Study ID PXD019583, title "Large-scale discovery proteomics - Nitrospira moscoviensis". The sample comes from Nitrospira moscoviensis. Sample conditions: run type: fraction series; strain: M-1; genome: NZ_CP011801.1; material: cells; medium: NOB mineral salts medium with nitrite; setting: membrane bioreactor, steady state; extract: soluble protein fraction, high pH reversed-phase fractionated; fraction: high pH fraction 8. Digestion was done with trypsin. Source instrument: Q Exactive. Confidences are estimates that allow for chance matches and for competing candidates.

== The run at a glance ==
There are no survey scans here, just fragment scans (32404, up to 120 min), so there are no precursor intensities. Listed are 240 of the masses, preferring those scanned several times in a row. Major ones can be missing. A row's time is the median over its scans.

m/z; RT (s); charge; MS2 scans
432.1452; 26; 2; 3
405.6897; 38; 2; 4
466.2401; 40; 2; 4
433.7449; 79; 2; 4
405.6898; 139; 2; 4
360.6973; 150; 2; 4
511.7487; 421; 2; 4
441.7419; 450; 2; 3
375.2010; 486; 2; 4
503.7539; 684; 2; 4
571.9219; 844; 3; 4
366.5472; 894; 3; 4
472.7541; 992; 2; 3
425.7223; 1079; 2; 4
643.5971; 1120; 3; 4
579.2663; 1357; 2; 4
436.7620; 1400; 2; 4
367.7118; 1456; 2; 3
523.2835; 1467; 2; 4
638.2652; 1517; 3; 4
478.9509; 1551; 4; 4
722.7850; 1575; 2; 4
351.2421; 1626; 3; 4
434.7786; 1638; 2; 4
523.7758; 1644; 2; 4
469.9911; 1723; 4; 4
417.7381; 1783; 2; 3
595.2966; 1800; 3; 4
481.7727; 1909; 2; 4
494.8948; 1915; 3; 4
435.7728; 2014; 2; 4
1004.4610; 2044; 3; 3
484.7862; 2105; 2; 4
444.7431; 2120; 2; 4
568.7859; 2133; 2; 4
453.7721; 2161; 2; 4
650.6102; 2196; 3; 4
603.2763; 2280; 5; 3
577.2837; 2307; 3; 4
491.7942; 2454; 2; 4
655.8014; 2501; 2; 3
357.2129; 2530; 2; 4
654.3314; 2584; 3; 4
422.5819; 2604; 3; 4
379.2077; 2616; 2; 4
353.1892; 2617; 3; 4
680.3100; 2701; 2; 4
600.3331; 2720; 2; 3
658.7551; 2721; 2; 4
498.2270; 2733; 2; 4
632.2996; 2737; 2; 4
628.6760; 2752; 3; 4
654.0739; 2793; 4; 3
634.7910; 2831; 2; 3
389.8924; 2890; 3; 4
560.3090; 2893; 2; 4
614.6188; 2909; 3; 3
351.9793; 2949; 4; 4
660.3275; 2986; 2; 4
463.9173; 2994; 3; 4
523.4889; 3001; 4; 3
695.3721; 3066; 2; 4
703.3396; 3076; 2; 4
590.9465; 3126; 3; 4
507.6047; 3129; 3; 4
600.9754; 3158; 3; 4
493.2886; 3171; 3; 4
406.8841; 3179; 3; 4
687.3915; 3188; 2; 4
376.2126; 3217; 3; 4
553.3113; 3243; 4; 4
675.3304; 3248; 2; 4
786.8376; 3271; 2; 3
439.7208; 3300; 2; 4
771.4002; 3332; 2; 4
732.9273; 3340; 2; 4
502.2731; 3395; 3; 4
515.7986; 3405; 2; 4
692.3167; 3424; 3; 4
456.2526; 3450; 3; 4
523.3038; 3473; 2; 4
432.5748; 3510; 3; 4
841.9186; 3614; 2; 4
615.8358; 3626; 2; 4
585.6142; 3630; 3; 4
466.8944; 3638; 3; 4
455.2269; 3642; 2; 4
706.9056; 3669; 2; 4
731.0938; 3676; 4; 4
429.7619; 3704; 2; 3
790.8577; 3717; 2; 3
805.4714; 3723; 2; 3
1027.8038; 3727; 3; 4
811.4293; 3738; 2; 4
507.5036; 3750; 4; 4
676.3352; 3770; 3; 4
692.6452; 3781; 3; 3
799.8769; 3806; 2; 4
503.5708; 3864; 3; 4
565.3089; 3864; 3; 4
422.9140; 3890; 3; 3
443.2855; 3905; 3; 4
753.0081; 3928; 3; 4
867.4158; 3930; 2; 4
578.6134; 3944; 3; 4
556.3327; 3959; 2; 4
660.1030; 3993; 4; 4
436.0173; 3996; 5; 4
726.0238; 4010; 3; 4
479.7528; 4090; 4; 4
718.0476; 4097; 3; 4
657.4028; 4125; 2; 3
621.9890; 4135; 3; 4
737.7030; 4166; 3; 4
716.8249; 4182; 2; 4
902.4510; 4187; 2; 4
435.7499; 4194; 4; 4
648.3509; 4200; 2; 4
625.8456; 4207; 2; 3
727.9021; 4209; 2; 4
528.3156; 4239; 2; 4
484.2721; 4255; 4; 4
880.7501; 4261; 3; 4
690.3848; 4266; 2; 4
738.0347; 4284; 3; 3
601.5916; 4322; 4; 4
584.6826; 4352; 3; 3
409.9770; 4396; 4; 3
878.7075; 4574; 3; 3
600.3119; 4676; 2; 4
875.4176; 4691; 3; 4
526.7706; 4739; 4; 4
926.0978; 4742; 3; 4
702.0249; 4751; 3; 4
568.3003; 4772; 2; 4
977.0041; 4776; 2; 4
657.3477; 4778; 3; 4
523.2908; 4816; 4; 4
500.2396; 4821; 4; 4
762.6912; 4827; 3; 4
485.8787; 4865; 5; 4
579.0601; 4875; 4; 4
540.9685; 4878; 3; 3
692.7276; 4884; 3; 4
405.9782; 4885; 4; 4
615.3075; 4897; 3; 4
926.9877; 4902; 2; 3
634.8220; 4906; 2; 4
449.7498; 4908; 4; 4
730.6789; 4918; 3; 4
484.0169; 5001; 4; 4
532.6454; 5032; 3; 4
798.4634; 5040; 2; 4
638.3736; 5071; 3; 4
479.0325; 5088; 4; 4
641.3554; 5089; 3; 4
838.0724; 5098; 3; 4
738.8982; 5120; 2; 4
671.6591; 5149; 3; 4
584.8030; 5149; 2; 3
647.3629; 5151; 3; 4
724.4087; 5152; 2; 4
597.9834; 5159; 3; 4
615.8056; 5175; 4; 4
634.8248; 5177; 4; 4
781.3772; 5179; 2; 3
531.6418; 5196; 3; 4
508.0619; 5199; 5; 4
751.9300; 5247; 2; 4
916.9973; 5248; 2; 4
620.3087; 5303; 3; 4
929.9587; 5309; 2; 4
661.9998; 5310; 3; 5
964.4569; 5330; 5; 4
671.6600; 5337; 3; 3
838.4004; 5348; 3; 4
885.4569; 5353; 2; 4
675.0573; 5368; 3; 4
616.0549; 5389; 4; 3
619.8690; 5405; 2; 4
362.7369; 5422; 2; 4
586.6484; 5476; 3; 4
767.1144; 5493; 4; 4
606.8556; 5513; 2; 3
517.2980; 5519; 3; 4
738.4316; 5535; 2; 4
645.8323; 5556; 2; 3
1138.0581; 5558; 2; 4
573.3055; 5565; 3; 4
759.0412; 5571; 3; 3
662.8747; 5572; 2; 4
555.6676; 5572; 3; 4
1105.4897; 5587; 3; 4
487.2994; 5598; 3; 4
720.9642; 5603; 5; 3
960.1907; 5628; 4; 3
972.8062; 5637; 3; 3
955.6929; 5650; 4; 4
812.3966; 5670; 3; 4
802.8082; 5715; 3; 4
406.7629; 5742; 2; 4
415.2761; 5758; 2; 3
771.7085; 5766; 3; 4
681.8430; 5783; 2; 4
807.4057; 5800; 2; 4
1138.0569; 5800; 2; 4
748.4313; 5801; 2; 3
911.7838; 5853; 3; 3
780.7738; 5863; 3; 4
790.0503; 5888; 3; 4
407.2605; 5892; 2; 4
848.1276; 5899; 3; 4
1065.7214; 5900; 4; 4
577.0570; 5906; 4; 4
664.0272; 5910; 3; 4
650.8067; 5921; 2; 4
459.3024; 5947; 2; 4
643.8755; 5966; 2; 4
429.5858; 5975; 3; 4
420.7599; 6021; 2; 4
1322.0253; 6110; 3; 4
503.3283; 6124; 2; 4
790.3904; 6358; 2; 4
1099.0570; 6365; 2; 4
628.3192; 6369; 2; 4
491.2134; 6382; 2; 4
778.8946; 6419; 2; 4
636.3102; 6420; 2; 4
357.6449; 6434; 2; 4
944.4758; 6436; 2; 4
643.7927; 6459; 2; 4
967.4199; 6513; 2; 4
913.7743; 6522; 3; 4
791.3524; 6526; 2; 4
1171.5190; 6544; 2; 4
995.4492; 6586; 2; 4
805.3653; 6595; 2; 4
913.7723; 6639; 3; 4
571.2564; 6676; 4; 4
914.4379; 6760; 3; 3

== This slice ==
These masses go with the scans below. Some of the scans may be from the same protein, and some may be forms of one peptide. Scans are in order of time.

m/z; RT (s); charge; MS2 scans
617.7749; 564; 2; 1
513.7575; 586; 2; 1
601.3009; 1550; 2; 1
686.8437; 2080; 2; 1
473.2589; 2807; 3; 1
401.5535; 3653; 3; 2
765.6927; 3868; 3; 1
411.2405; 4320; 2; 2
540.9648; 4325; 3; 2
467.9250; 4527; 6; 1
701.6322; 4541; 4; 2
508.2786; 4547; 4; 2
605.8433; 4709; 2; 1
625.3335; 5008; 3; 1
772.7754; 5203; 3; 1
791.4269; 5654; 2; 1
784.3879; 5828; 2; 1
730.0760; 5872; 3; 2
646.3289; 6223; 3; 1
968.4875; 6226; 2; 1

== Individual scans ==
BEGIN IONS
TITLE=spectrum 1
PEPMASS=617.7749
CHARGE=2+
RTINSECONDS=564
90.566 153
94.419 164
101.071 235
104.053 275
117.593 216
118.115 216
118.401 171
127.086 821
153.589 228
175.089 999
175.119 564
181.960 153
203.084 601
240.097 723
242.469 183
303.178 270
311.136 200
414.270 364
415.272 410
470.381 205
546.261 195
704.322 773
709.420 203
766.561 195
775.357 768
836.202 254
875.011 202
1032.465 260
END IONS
What each peak is: [(175.119, "y1 +R"), (303.178, "y2 +Q"), (546.261, "y4 +NE"), (704.322, "y6 +GT"), (775.357, "y7 +A"), (1032.465, "y9 +EQ"), (203.084, "b2 +AM"), (175.089, "a2"), (101.071, "immonium Q"), (104.053, "immonium M")]
ID: AMEQAGTNEQR (prob. 99%)
From: Uncharacterized protein (NITMOv2_1101, A0A0K2GAB6)

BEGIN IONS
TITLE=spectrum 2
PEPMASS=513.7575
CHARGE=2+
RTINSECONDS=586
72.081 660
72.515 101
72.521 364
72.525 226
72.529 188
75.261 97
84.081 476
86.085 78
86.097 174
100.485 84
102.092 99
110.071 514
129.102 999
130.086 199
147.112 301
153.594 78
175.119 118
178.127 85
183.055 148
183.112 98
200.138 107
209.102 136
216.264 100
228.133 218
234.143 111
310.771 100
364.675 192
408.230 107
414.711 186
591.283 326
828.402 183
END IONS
What each peak is: [(147.112, "y1 +K"), (234.143, "y2 +S"), (591.283, "y5 +GWN"), (364.675, "y6^2 +H"), (228.133, "b3 +AGV"), (129.102, "y1-H2O"), (130.086, "y1-NH3"), (200.138, "a3"), (72.081, "immonium V"), (84.081, "immonium K-NH3"), (110.071, "immonium H")]
ID: AGVAHGWNSK (prob. 99%)
From: Uncharacterized protein (NITMOv2_4502, A0A0K2GIW1)

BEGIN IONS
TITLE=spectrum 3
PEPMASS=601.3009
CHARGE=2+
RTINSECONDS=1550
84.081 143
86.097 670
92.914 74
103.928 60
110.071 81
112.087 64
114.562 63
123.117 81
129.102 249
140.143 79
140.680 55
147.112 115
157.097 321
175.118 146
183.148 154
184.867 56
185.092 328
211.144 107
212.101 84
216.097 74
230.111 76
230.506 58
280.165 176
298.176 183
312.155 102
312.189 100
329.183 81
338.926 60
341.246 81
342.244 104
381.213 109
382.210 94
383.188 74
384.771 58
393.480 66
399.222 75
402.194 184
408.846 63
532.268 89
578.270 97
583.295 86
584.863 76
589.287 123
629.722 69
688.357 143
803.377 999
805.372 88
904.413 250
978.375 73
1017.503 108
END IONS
What each peak is: [(175.118, "y1 +R"), (578.270, "y5"), (803.377, "y7 +PQ"), (402.194, "y7^2"), (1017.503, "y9 +LT"), (185.092, "b2 +SP"), (298.176, "b3 +L"), (399.222, "b4 +T"), (280.165, "b3-H2O"), (381.213, "b4-H2O"), (157.097, "a2"), (183.148, "internal-PL-CO"), (211.144, "internal-PL"), (216.097, "internal-QS"), (312.189, "internal-PLT"), (86.097, "immonium L/I"), (112.087, "immonium R-NH3")]
ID: SPLTPQSNAMR (prob. 99%)
From: TMEM205-like domain-containing protein (NITMOv2_0140, A0A0K2G6M3)

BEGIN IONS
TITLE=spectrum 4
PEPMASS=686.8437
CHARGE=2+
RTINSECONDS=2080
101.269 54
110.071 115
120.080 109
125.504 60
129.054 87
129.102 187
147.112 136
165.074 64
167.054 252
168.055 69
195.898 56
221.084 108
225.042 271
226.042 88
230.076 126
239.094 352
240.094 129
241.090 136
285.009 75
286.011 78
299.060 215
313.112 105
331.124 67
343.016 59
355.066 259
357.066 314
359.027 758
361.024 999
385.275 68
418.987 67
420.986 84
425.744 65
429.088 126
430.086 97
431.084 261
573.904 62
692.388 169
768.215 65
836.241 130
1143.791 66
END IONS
What each peak is: [(147.112, "y1 +K"), (692.388, "y6"), (230.076, "b2 +ND"), (331.124, "b3 +T"), (129.102, "y1-H2O"), (313.112, "b3-H2O"), (110.071, "immonium H"), (120.080, "immonium F")]
ID: NDTVNHPTLSFK (prob. 90%)
From: Threonine synthase (thrC, A0A0K2GD70)

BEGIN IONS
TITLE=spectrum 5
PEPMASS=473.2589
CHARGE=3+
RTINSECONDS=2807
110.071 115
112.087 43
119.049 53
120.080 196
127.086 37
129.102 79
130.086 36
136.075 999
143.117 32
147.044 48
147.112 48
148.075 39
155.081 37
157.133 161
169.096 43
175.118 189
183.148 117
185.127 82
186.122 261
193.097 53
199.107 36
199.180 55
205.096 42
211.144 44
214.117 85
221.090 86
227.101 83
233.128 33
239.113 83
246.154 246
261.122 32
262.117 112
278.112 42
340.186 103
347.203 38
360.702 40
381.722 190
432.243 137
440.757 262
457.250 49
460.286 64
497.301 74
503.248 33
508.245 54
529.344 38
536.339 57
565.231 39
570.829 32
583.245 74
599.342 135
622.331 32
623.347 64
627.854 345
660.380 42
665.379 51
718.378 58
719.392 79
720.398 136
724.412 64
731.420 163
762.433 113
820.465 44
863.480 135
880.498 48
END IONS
What each peak is: [(175.118, "y1 +R"), (457.250, "y4 +PGQ"), (880.498, "y8"), (440.757, "y8^2"), (497.301, "y9^2 +I"), (570.829, "y10^2 +F"), (599.342, "y11^2 +G"), (627.854, "y12^2 +G"), (221.090, "b2 +YG"), (278.112, "b3 +G"), (622.331, "b12^2"), (863.480, "y8-NH3"), (432.243, "y8-NH3^2"), (193.097, "a2"), (127.086, "internal-PG-CO"), (155.081, "internal-PG"), (183.148, "internal-IP-CO"), (205.096, "internal-GF"), (211.144, "internal-IP"), (262.117, "internal-GGF"), (112.087, "immonium R-NH3"), (120.080, "immonium F"), (136.075, "immonium Y")]
ID: YGGFIPGIRPGQR (prob. 99%)
From: Protein translocase subunit SecY (secY, A0A0K2G9W1)

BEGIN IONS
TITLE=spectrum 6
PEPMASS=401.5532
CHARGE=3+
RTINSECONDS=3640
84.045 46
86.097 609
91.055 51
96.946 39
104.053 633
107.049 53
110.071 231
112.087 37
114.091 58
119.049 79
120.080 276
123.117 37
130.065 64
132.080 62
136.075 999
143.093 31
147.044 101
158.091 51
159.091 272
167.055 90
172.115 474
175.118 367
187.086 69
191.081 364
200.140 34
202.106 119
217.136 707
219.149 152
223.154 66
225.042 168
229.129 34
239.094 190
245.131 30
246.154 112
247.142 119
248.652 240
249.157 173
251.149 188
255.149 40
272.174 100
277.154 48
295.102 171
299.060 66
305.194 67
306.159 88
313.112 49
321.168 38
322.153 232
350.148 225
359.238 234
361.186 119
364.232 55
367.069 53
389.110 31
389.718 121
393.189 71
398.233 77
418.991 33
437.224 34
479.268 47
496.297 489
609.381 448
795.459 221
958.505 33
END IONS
What each peak is: [(175.118, "y1 +R"), (246.154, "y2 +A"), (359.238, "y3 +I"), (496.297, "y4 +H"), (248.652, "y4^2"), (609.381, "y5 +I"), (305.194, "y5^2"), (795.459, "y6 +W"), (398.233, "y6^2"), (245.131, "b2 +MI"), (158.091, "y1-NH3"), (229.129, "y2-NH3"), (479.268, "y4-NH3"), (389.718, "y6-NH3^2"), (217.136, "a2"), (223.154, "internal-IH-CO"), (249.157, "internal-IY-CO"), (251.149, "internal-IH"), (277.154, "internal-IY"), (322.153, "internal-YW-CO"), (350.148, "internal-YW"), (364.232, "internal-IHI"), (86.097, "immonium L/I"), (104.053, "immonium M"), (110.071, "immonium H"), (112.087, "immonium R-NH3"), (136.075, "immonium Y"), (159.091, "immonium W")]
ID: MIYWIHIAR (prob. 99%)
From: Uncharacterized protein (NITMOv2_1101, A0A0K2GAB6)

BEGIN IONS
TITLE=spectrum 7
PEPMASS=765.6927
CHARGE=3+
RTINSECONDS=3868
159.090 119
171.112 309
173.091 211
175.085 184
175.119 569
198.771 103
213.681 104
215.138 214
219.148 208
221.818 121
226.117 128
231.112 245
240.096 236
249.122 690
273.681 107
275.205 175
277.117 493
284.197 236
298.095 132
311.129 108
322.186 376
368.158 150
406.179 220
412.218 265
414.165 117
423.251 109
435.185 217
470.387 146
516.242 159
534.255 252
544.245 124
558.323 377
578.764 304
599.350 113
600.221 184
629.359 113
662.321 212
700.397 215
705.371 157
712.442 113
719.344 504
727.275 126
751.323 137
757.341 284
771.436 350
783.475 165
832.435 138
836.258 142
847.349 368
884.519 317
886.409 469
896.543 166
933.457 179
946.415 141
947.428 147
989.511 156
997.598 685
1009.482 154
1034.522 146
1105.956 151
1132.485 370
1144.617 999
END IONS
What each peak is: no assignments
ID: no reliable match
Seems to contain ions of: TAFDVILAAAPADKK (2+, m/z 765.92): b2 173.091, b4 435.185, b5 534.255, y5 558.323, y6 629.359, y7 700.397, y8 771.436, y9 884.519, y10 997.598

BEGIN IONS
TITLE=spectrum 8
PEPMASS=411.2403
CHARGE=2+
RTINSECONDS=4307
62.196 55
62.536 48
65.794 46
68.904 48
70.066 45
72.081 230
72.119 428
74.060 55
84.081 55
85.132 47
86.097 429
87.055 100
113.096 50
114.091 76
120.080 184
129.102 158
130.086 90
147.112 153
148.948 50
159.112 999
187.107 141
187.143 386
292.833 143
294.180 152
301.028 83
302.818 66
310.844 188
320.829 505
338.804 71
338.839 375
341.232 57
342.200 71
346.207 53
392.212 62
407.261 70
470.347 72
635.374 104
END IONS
What each peak is: [(147.112, "y1 +K"), (294.180, "y2 +F"), (407.261, "y3 +L"), (635.374, "y5 +LD"), (187.107, "b2 +SV"), (129.102, "y1-H2O"), (130.086, "y1-NH3"), (159.112, "a2"), (342.200, "internal-LDL"), (72.081, "immonium V"), (84.081, "immonium K-NH3"), (86.097, "immonium L/I"), (120.080, "immonium F")]
ID: SVLDLFK (prob. 99%)
From: Uncharacterized protein (NITMOv2_4502, A0A0K2GIW1)

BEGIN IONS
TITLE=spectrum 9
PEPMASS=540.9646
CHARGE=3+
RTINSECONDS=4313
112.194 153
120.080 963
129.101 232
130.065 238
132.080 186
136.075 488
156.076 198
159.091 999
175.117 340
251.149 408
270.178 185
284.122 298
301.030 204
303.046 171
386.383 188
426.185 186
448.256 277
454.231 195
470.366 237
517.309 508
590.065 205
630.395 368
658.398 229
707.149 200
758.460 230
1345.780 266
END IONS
What each peak is: [(175.117, "y1 +R"), (517.309, "y4 +QTI"), (630.395, "y5 +I"), (251.149, "b2 +LH"), (284.122, "internal-PGE"), (454.231, "internal-PGEVA"), (159.091, "immonium W")]
ID: LHPGEVATWIQTIR (prob. 90%)
From: SWIM-type domain-containing protein (NITMOv2_0263, A0A0K2G7W1)

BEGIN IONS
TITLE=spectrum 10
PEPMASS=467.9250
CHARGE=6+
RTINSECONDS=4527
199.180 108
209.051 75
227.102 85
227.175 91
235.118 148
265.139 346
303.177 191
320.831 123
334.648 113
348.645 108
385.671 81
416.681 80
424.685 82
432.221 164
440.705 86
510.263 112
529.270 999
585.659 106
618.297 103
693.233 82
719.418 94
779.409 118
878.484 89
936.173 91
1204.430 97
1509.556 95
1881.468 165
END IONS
What each peak is: [(303.177, "y3 +AGR"), (432.221, "y4 +E"), (529.270, "y5 +P"), (265.139, "y5^2"), (779.409, "y7 +HL"), (878.484, "y8 +V"), (719.418, "y13^2"), (199.180, "internal-IL-CO"), (227.102, "internal-PE"), (227.175, "internal-IL"), (235.118, "internal-PH")]
ID: ATSGHGYGHAILSLPHLLVVHLPEAGR (prob. 60%) or other (prob. 40%)
From: Uncharacterized protein (NITMOv2_4502, A0A0K2GIW1), if the peptide is right

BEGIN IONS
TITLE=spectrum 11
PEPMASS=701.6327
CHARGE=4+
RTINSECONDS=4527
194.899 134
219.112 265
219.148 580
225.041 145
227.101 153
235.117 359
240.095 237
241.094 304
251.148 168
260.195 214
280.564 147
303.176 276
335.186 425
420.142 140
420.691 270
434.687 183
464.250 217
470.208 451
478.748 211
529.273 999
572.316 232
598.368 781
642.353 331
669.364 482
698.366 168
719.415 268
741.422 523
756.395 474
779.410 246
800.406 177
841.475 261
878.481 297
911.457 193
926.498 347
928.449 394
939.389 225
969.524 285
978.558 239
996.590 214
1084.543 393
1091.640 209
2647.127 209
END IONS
What each peak is: [(303.176, "y3 +AGR"), (529.273, "y5 +PE"), (642.353, "y6 +L"), (779.410, "y7 +H"), (878.481, "y8 +V"), (719.415, "y13^2"), (434.687, "b9^2"), (470.208, "b10^2 +A"), (800.406, "b16^2")]
ID: ATSGHGYGHAILSLPHLLVVHLPEAGR with an M+1 precursor (prob. 90%)
From: Uncharacterized protein (NITMOv2_4502, A0A0K2GIW1)

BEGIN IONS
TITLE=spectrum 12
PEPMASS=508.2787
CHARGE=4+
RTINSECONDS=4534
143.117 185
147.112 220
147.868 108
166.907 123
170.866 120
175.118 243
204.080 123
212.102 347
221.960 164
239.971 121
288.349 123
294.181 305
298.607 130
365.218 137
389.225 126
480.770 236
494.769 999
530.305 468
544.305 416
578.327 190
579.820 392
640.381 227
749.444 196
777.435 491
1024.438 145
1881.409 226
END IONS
What each peak is: [(147.112, "y1 +K"), (294.181, "y2 +F"), (365.218, "y3 +A"), (578.327, "y5 +NV"), (640.381, "b5"), (777.435, "b6 +H"), (389.225, "b6^2"), (494.769, "b8^2 +PN"), (544.305, "b9^2 +V"), (579.820, "b10^2 +A"), (749.444, "a6"), (212.102, "internal-PN")]
ID: RLELQHPNVAFFNVAFK (prob. 99%)
From: NADH-quinone oxidoreductase subunit I (nuoI, A0A0K2G8Q5)

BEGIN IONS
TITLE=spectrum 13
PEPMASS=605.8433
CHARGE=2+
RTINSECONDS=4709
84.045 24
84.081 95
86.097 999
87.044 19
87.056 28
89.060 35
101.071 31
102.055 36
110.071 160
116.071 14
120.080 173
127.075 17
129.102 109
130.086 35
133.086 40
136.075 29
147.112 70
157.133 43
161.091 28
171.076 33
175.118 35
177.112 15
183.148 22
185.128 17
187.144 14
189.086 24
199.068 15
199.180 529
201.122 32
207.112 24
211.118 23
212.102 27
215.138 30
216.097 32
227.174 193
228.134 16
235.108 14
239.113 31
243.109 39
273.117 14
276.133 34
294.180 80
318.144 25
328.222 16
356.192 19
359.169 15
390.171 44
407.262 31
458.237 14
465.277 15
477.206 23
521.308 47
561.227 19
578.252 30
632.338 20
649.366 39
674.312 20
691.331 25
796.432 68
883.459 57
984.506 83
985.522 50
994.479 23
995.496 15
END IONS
What each peak is: [(147.112, "y1 +K"), (294.180, "y2 +F"), (407.262, "y3 +I"), (521.308, "y4 +N"), (649.366, "y5 +Q"), (796.432, "y6 +F"), (883.459, "y7 +S"), (984.506, "y8 +T"), (227.174, "b2 +LL"), (328.222, "b3 +T"), (129.102, "y1-H2O"), (130.086, "y1-NH3"), (632.338, "y5-NH3"), (199.180, "a2"), (161.091, "internal-TS-CO"), (171.076, "internal-TS-H2O"), (187.144, "internal-LT-CO"), (189.086, "internal-TS"), (207.112, "internal-SF-CO"), (215.138, "internal-LT"), (228.134, "internal-NI"), (235.108, "internal-SF"), (243.109, "internal-QN"), (276.133, "internal-FQ"), (356.192, "internal-QNI"), (477.206, "internal-SFQN"), (84.045, "immonium Q-NH3"), (84.081, "immonium K-NH3"), (86.097, "immonium L/I"), (87.056, "immonium N"), (101.071, "immonium Q"), (120.080, "immonium F")]
ID: LLTSFQNIFK (prob. 99%)
From: Protein translocase subunit SecY (secY, A0A0K2G9W1)

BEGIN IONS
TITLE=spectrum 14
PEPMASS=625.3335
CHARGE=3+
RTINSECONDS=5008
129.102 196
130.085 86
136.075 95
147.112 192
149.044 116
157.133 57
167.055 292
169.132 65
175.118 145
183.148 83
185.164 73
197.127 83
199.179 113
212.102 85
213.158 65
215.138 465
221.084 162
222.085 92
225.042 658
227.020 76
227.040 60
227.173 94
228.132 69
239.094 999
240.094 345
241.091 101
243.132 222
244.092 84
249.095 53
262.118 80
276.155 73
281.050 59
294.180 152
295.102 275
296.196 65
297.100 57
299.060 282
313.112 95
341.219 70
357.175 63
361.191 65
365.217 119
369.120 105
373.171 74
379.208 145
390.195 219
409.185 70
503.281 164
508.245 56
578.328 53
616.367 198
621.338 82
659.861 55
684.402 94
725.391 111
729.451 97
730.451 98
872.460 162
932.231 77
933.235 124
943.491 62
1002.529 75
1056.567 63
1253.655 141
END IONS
Compared with scan 12, the neutral mass is about 156.11 Da lighter. Shared peaks include that scan's y1, y2, y3 and y5. Shifted by that mass: that scan's b6 to 621.338 (b5 here).
What each peak is: [(147.112, "y1 +K"), (294.180, "y2 +F"), (365.217, "y3 +A"), (578.328, "y5 +NV"), (725.391, "y6 +F"), (872.460, "y7 +F"), (943.491, "y8 +A"), (1253.655, "y11 +PNV"), (243.132, "b2 +LE"), (621.338, "b5 +LQH"), (1002.529, "b9"), (129.102, "y1-H2O"), (130.085, "y1-NH3"), (215.138, "a2"), (379.208, "internal-LQH"), (409.185, "internal-FFN"), (508.245, "internal-ELQH")]
ID: LELQHPNVAFFNVAFK (prob. 99%)
From: NADH-quinone oxidoreductase subunit I (nuoI, A0A0K2G8Q5)

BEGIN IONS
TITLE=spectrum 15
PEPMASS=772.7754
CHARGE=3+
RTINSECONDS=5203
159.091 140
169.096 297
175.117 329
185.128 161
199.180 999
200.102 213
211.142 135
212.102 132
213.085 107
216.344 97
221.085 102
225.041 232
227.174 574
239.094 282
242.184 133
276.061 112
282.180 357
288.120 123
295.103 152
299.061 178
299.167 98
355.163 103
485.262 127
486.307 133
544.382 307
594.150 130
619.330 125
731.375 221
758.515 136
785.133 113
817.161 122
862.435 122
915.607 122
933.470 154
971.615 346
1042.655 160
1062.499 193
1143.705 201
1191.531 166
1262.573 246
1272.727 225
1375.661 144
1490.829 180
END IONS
What each peak is: [(544.382, "y5"), (758.515, "y7 +TI"), (971.615, "y10 +GGV"), (486.307, "y10^2"), (1042.655, "y11 +A"), (1143.705, "y12 +T"), (1272.727, "y13 +E"), (1490.829, "y15 +FA"), (227.174, "b2 +LL"), (199.180, "a2")]
ID: LLAQTEGIFAETAGGVTIGVLKK (prob. 90%)
From: Threonine synthase (thrC, A0A0K2GD70)

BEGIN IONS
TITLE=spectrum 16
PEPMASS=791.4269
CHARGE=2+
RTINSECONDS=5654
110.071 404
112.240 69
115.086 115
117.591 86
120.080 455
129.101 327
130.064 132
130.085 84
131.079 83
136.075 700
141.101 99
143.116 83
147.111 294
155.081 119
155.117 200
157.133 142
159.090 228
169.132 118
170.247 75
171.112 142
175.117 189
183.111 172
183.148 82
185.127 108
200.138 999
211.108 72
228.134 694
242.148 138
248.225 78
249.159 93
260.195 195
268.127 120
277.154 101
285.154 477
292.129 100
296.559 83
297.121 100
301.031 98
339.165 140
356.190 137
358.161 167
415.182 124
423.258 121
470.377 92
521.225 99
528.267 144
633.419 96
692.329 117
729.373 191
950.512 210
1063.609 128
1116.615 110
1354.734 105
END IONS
What each peak is: [(147.111, "y1 +K"), (260.195, "y2 +I"), (423.258, "y3 +Y"), (950.512, "y8"), (1063.609, "y9 +L"), (1354.734, "y12 +GAY"), (228.134, "b2 +NL"), (285.154, "b3 +G"), (356.190, "b4 +A"), (129.101, "y1-H2O"), (130.085, "y1-NH3"), (211.108, "b2-NH3"), (268.127, "b3-NH3"), (339.165, "b4-NH3"), (200.138, "a2"), (143.116, "internal-LG-CO"), (171.112, "internal-LG"), (242.148, "internal-LGA"), (249.159, "internal-YL-CO"), (277.154, "internal-YL"), (292.129, "internal-GAY"), (358.161, "internal-LDE"), (415.182, "internal-GLDE"), (521.225, "internal-DELY"), (136.075, "immonium Y")]
ID: NLGAYLGLDELYIK (prob. 99%)
From: Threonine synthase (thrC, A0A0K2GD70)

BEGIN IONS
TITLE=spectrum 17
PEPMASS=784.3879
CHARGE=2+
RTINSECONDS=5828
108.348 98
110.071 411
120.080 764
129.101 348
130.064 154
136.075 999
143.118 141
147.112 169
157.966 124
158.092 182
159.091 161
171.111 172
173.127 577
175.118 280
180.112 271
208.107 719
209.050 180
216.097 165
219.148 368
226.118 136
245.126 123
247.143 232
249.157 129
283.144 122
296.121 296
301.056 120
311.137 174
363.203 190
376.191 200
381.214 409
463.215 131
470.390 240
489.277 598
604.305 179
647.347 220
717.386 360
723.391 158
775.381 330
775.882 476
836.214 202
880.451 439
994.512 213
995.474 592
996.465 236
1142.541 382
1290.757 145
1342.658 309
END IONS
What each peak is: [(175.118, "y1 +R"), (376.191, "y4 +SGG"), (489.277, "y5 +L"), (604.305, "y6 +D"), (717.386, "y7 +L"), (880.451, "y8 +Y"), (995.474, "y9 +D"), (1142.541, "y10 +F"), (1342.658, "y12 +SL"), (226.118, "b2 +QP"), (158.092, "y1-NH3"), (208.107, "b2-H2O"), (296.121, "b3-NH3"), (775.381, "parent-H2O^2"), (775.882, "parent-NH3^2"), (463.215, "internal-SLFD"), (120.080, "immonium F"), (136.075, "immonium Y")]
ID: QPSLFDYLDLSGGR (prob. 99%)
From: Uncharacterized protein (NITMOv2_4502, A0A0K2GIW1)

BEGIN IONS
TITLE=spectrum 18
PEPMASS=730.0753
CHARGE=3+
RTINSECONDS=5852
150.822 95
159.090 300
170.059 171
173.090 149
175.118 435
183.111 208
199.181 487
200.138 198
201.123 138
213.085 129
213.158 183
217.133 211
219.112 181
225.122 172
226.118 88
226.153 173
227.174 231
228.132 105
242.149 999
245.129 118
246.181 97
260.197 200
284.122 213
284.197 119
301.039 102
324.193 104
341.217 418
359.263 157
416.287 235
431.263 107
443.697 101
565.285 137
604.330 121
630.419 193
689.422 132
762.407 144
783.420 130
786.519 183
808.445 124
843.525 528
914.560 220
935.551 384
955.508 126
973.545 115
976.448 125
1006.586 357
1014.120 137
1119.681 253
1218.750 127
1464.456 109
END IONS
Relative to scan 15, this peptide measures about 128.10 Da lighter. The peaks in common include scan 15's b2. Shifted by that mass: that scan's y5 to 416.287 (y4 here), y7 to 630.419 (y6 here), y10 to 843.525 (y9 here), y11 to 914.560 (y10 here).
What each peak is: [(260.197, "y2 +LK"), (359.263, "y3 +V"), (416.287, "y4 +G"), (630.419, "y6 +TI"), (786.519, "y8 +GV"), (843.525, "y9 +G"), (914.560, "y10 +A"), (227.174, "b2 +LL"), (973.545, "b9"), (808.445, "b8-H2O"), (955.508, "b9-H2O"), (199.181, "a2")]
ID: LLAQTEGIFAETAGGVTIGVLK (prob. 90%)
From: Threonine synthase (thrC, A0A0K2GD70)

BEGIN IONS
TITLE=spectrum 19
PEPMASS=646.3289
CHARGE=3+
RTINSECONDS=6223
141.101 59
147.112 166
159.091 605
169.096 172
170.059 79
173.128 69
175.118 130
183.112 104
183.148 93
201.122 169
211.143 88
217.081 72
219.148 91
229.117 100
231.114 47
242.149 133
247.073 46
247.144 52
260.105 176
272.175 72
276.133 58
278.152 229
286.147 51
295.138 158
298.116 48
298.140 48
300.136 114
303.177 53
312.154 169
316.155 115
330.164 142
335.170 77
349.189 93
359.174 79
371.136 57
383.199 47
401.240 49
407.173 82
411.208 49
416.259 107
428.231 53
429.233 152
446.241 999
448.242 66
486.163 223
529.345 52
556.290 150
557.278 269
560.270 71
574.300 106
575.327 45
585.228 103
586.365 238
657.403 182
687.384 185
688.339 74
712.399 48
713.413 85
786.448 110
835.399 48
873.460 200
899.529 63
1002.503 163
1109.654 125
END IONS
What each peak is: [(147.112, "y1 +K"), (278.152, "y2 +M"), (349.189, "y3 +A"), (446.241, "y4 +P"), (574.300, "y5 +Q"), (687.384, "y6 +L"), (873.460, "y7 +W"), (1002.503, "y8 +E"), (201.122, "b2 +LS"), (330.164, "b3 +E"), (429.233, "b4 +V"), (560.270, "b5 +M"), (835.399, "b7 +QF"), (428.231, "y4-H2O"), (557.278, "y5-NH3"), (183.112, "b2-H2O"), (312.154, "b3-H2O"), (173.128, "a2"), (401.240, "a4"), (141.101, "internal-PA-CO"), (169.096, "internal-PA"), (217.081, "internal-SE"), (219.148, "internal-FV-CO"), (229.117, "internal-EV"), (231.114, "internal-VM"), (242.149, "internal-LQ"), (247.144, "internal-FV"), (260.105, "internal-MQ"), (276.133, "internal-QF"), (300.136, "internal-PAM"), (359.174, "internal-VMQ"), (407.173, "internal-MQF"), (159.091, "immonium W")]
ID: LSEVMQFVEWLQPAMK with an M+1 precursor (prob. 99%)
From: SWIM-type domain-containing protein (NITMOv2_0263, A0A0K2G7W1)

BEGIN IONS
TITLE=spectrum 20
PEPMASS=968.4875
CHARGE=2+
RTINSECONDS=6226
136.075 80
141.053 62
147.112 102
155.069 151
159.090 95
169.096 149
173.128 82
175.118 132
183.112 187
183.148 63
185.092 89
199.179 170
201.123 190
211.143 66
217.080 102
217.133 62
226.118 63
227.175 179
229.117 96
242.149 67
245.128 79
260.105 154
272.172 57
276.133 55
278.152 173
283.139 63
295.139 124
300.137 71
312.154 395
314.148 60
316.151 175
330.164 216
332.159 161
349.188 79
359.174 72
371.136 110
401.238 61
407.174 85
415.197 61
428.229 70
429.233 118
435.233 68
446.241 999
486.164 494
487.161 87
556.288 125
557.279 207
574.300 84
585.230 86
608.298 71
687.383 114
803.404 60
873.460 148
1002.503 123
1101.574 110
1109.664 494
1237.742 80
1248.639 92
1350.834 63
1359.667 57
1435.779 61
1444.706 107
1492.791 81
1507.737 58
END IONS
What each peak is: [(147.112, "y1 +K"), (278.152, "y2 +M"), (349.188, "y3 +A"), (446.241, "y4 +P"), (574.300, "y5 +Q"), (687.383, "y6 +L"), (873.460, "y7 +W"), (1002.503, "y8 +E"), (1101.574, "y9 +V"), (1248.639, "y10 +F"), (1507.737, "y12 +MQ"), (201.123, "b2 +LS"), (330.164, "b3 +E"), (429.233, "b4 +V"), (332.159, "y3-NH3"), (428.229, "y4-H2O"), (1359.667, "y11-NH3"), (183.112, "b2-H2O"), (312.154, "b3-H2O"), (173.128, "a2"), (401.238, "a4"), (169.096, "internal-PA"), (217.080, "internal-SE"), (226.118, "internal-QP"), (229.117, "internal-EV"), (242.149, "internal-LQ"), (260.105, "internal-MQ"), (276.133, "internal-QF"), (300.137, "internal-PAM"), (316.151, "internal-SEV"), (359.174, "internal-VMQ"), (407.174, "internal-MQF"), (415.197, "internal-VEW"), (159.090, "immonium W")]
ID: LSEVMQFVEWLQPAMK (prob. 99%)
From: SWIM-type domain-containing protein (NITMOv2_0263, A0A0K2G7W1)

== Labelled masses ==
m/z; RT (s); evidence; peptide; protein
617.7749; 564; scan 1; AMEQAGTNEQR; Uncharacterized protein (A0A0K2GAB6)
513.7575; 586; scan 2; AGVAHGWNSK; Uncharacterized protein (A0A0K2GIW1)
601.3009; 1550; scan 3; SPLTPQSNAMR; TMEM205-like domain-containing protein (A0A0K2G6M3)
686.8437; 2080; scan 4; NDTVNHPTLSFK; thrC
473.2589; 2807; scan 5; YGGFIPGIRPGQR; secY
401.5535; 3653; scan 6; MIYWIHIAR; Uncharacterized protein (A0A0K2GAB6)
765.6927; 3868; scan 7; no label; -
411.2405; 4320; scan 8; SVLDLFK; Uncharacterized protein (A0A0K2GIW1)
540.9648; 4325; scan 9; LHPGEVATWIQTIR; SWIM-type domain-containing protein (A0A0K2G7W1)
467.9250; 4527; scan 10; ATSGHGYGHAILSLPHLLVVHLPEAGR (uncertain); Uncharacterized protein (A0A0K2GIW1), if the peptide is right
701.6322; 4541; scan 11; ATSGHGYGHAILSLPHLLVVHLPEAGR with an M+1 precursor; Uncharacterized protein (A0A0K2GIW1)
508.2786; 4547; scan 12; RLELQHPNVAFFNVAFK; nuoI
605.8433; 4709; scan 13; LLTSFQNIFK; secY
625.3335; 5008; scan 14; LELQHPNVAFFNVAFK; nuoI
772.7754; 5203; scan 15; LLAQTEGIFAETAGGVTIGVLKK; thrC
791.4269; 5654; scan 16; NLGAYLGLDELYIK; thrC
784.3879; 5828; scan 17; QPSLFDYLDLSGGR; Uncharacterized protein (A0A0K2GIW1)
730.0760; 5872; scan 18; LLAQTEGIFAETAGGVTIGVLK; thrC
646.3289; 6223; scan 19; LSEVMQFVEWLQPAMK with an M+1 precursor; SWIM-type domain-containing protein (A0A0K2G7W1)
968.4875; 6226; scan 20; LSEVMQFVEWLQPAMK; SWIM-type domain-containing protein (A0A0K2G7W1)

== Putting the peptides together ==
- Scans 1 and 6: 2 peptides of Uncharacterized protein (NITMOv2_1101, A0A0K2GAB6). These scans cover residues 1-9 and 50-60 of its 67 residues.
- Scans 2, 8, 11 and 17: 4 peptides of Uncharacterized protein (NITMOv2_4502, A0A0K2GIW1). These scans cover residues 127-140, 189-225 and 240-246 of its 342 residues. Scan 10 may belong here too.
- Scans 4, 15, 16 and 18: 4 peptides of Threonine synthase (thrC, A0A0K2GD70). These scans cover residues 85-110 and 335-357 of its 416 residues.
- Scans 5 and 13: 2 peptides of Protein translocase subunit SecY (secY, A0A0K2G9W1). These scans cover residues 5-14 and 343-355 of its 439 residues.
- Scans 9, 19 and 20: 2 peptides of SWIM-type domain-containing protein (NITMOv2_0263, A0A0K2G7W1). These scans cover residues 143-158 and 172-185 of its 302 residues.
- Scans 12 and 14: 2 peptides of NADH-quinone oxidoreductase subunit I (nuoI, A0A0K2G8Q5). These scans cover residues 159-175 of its 182 residues.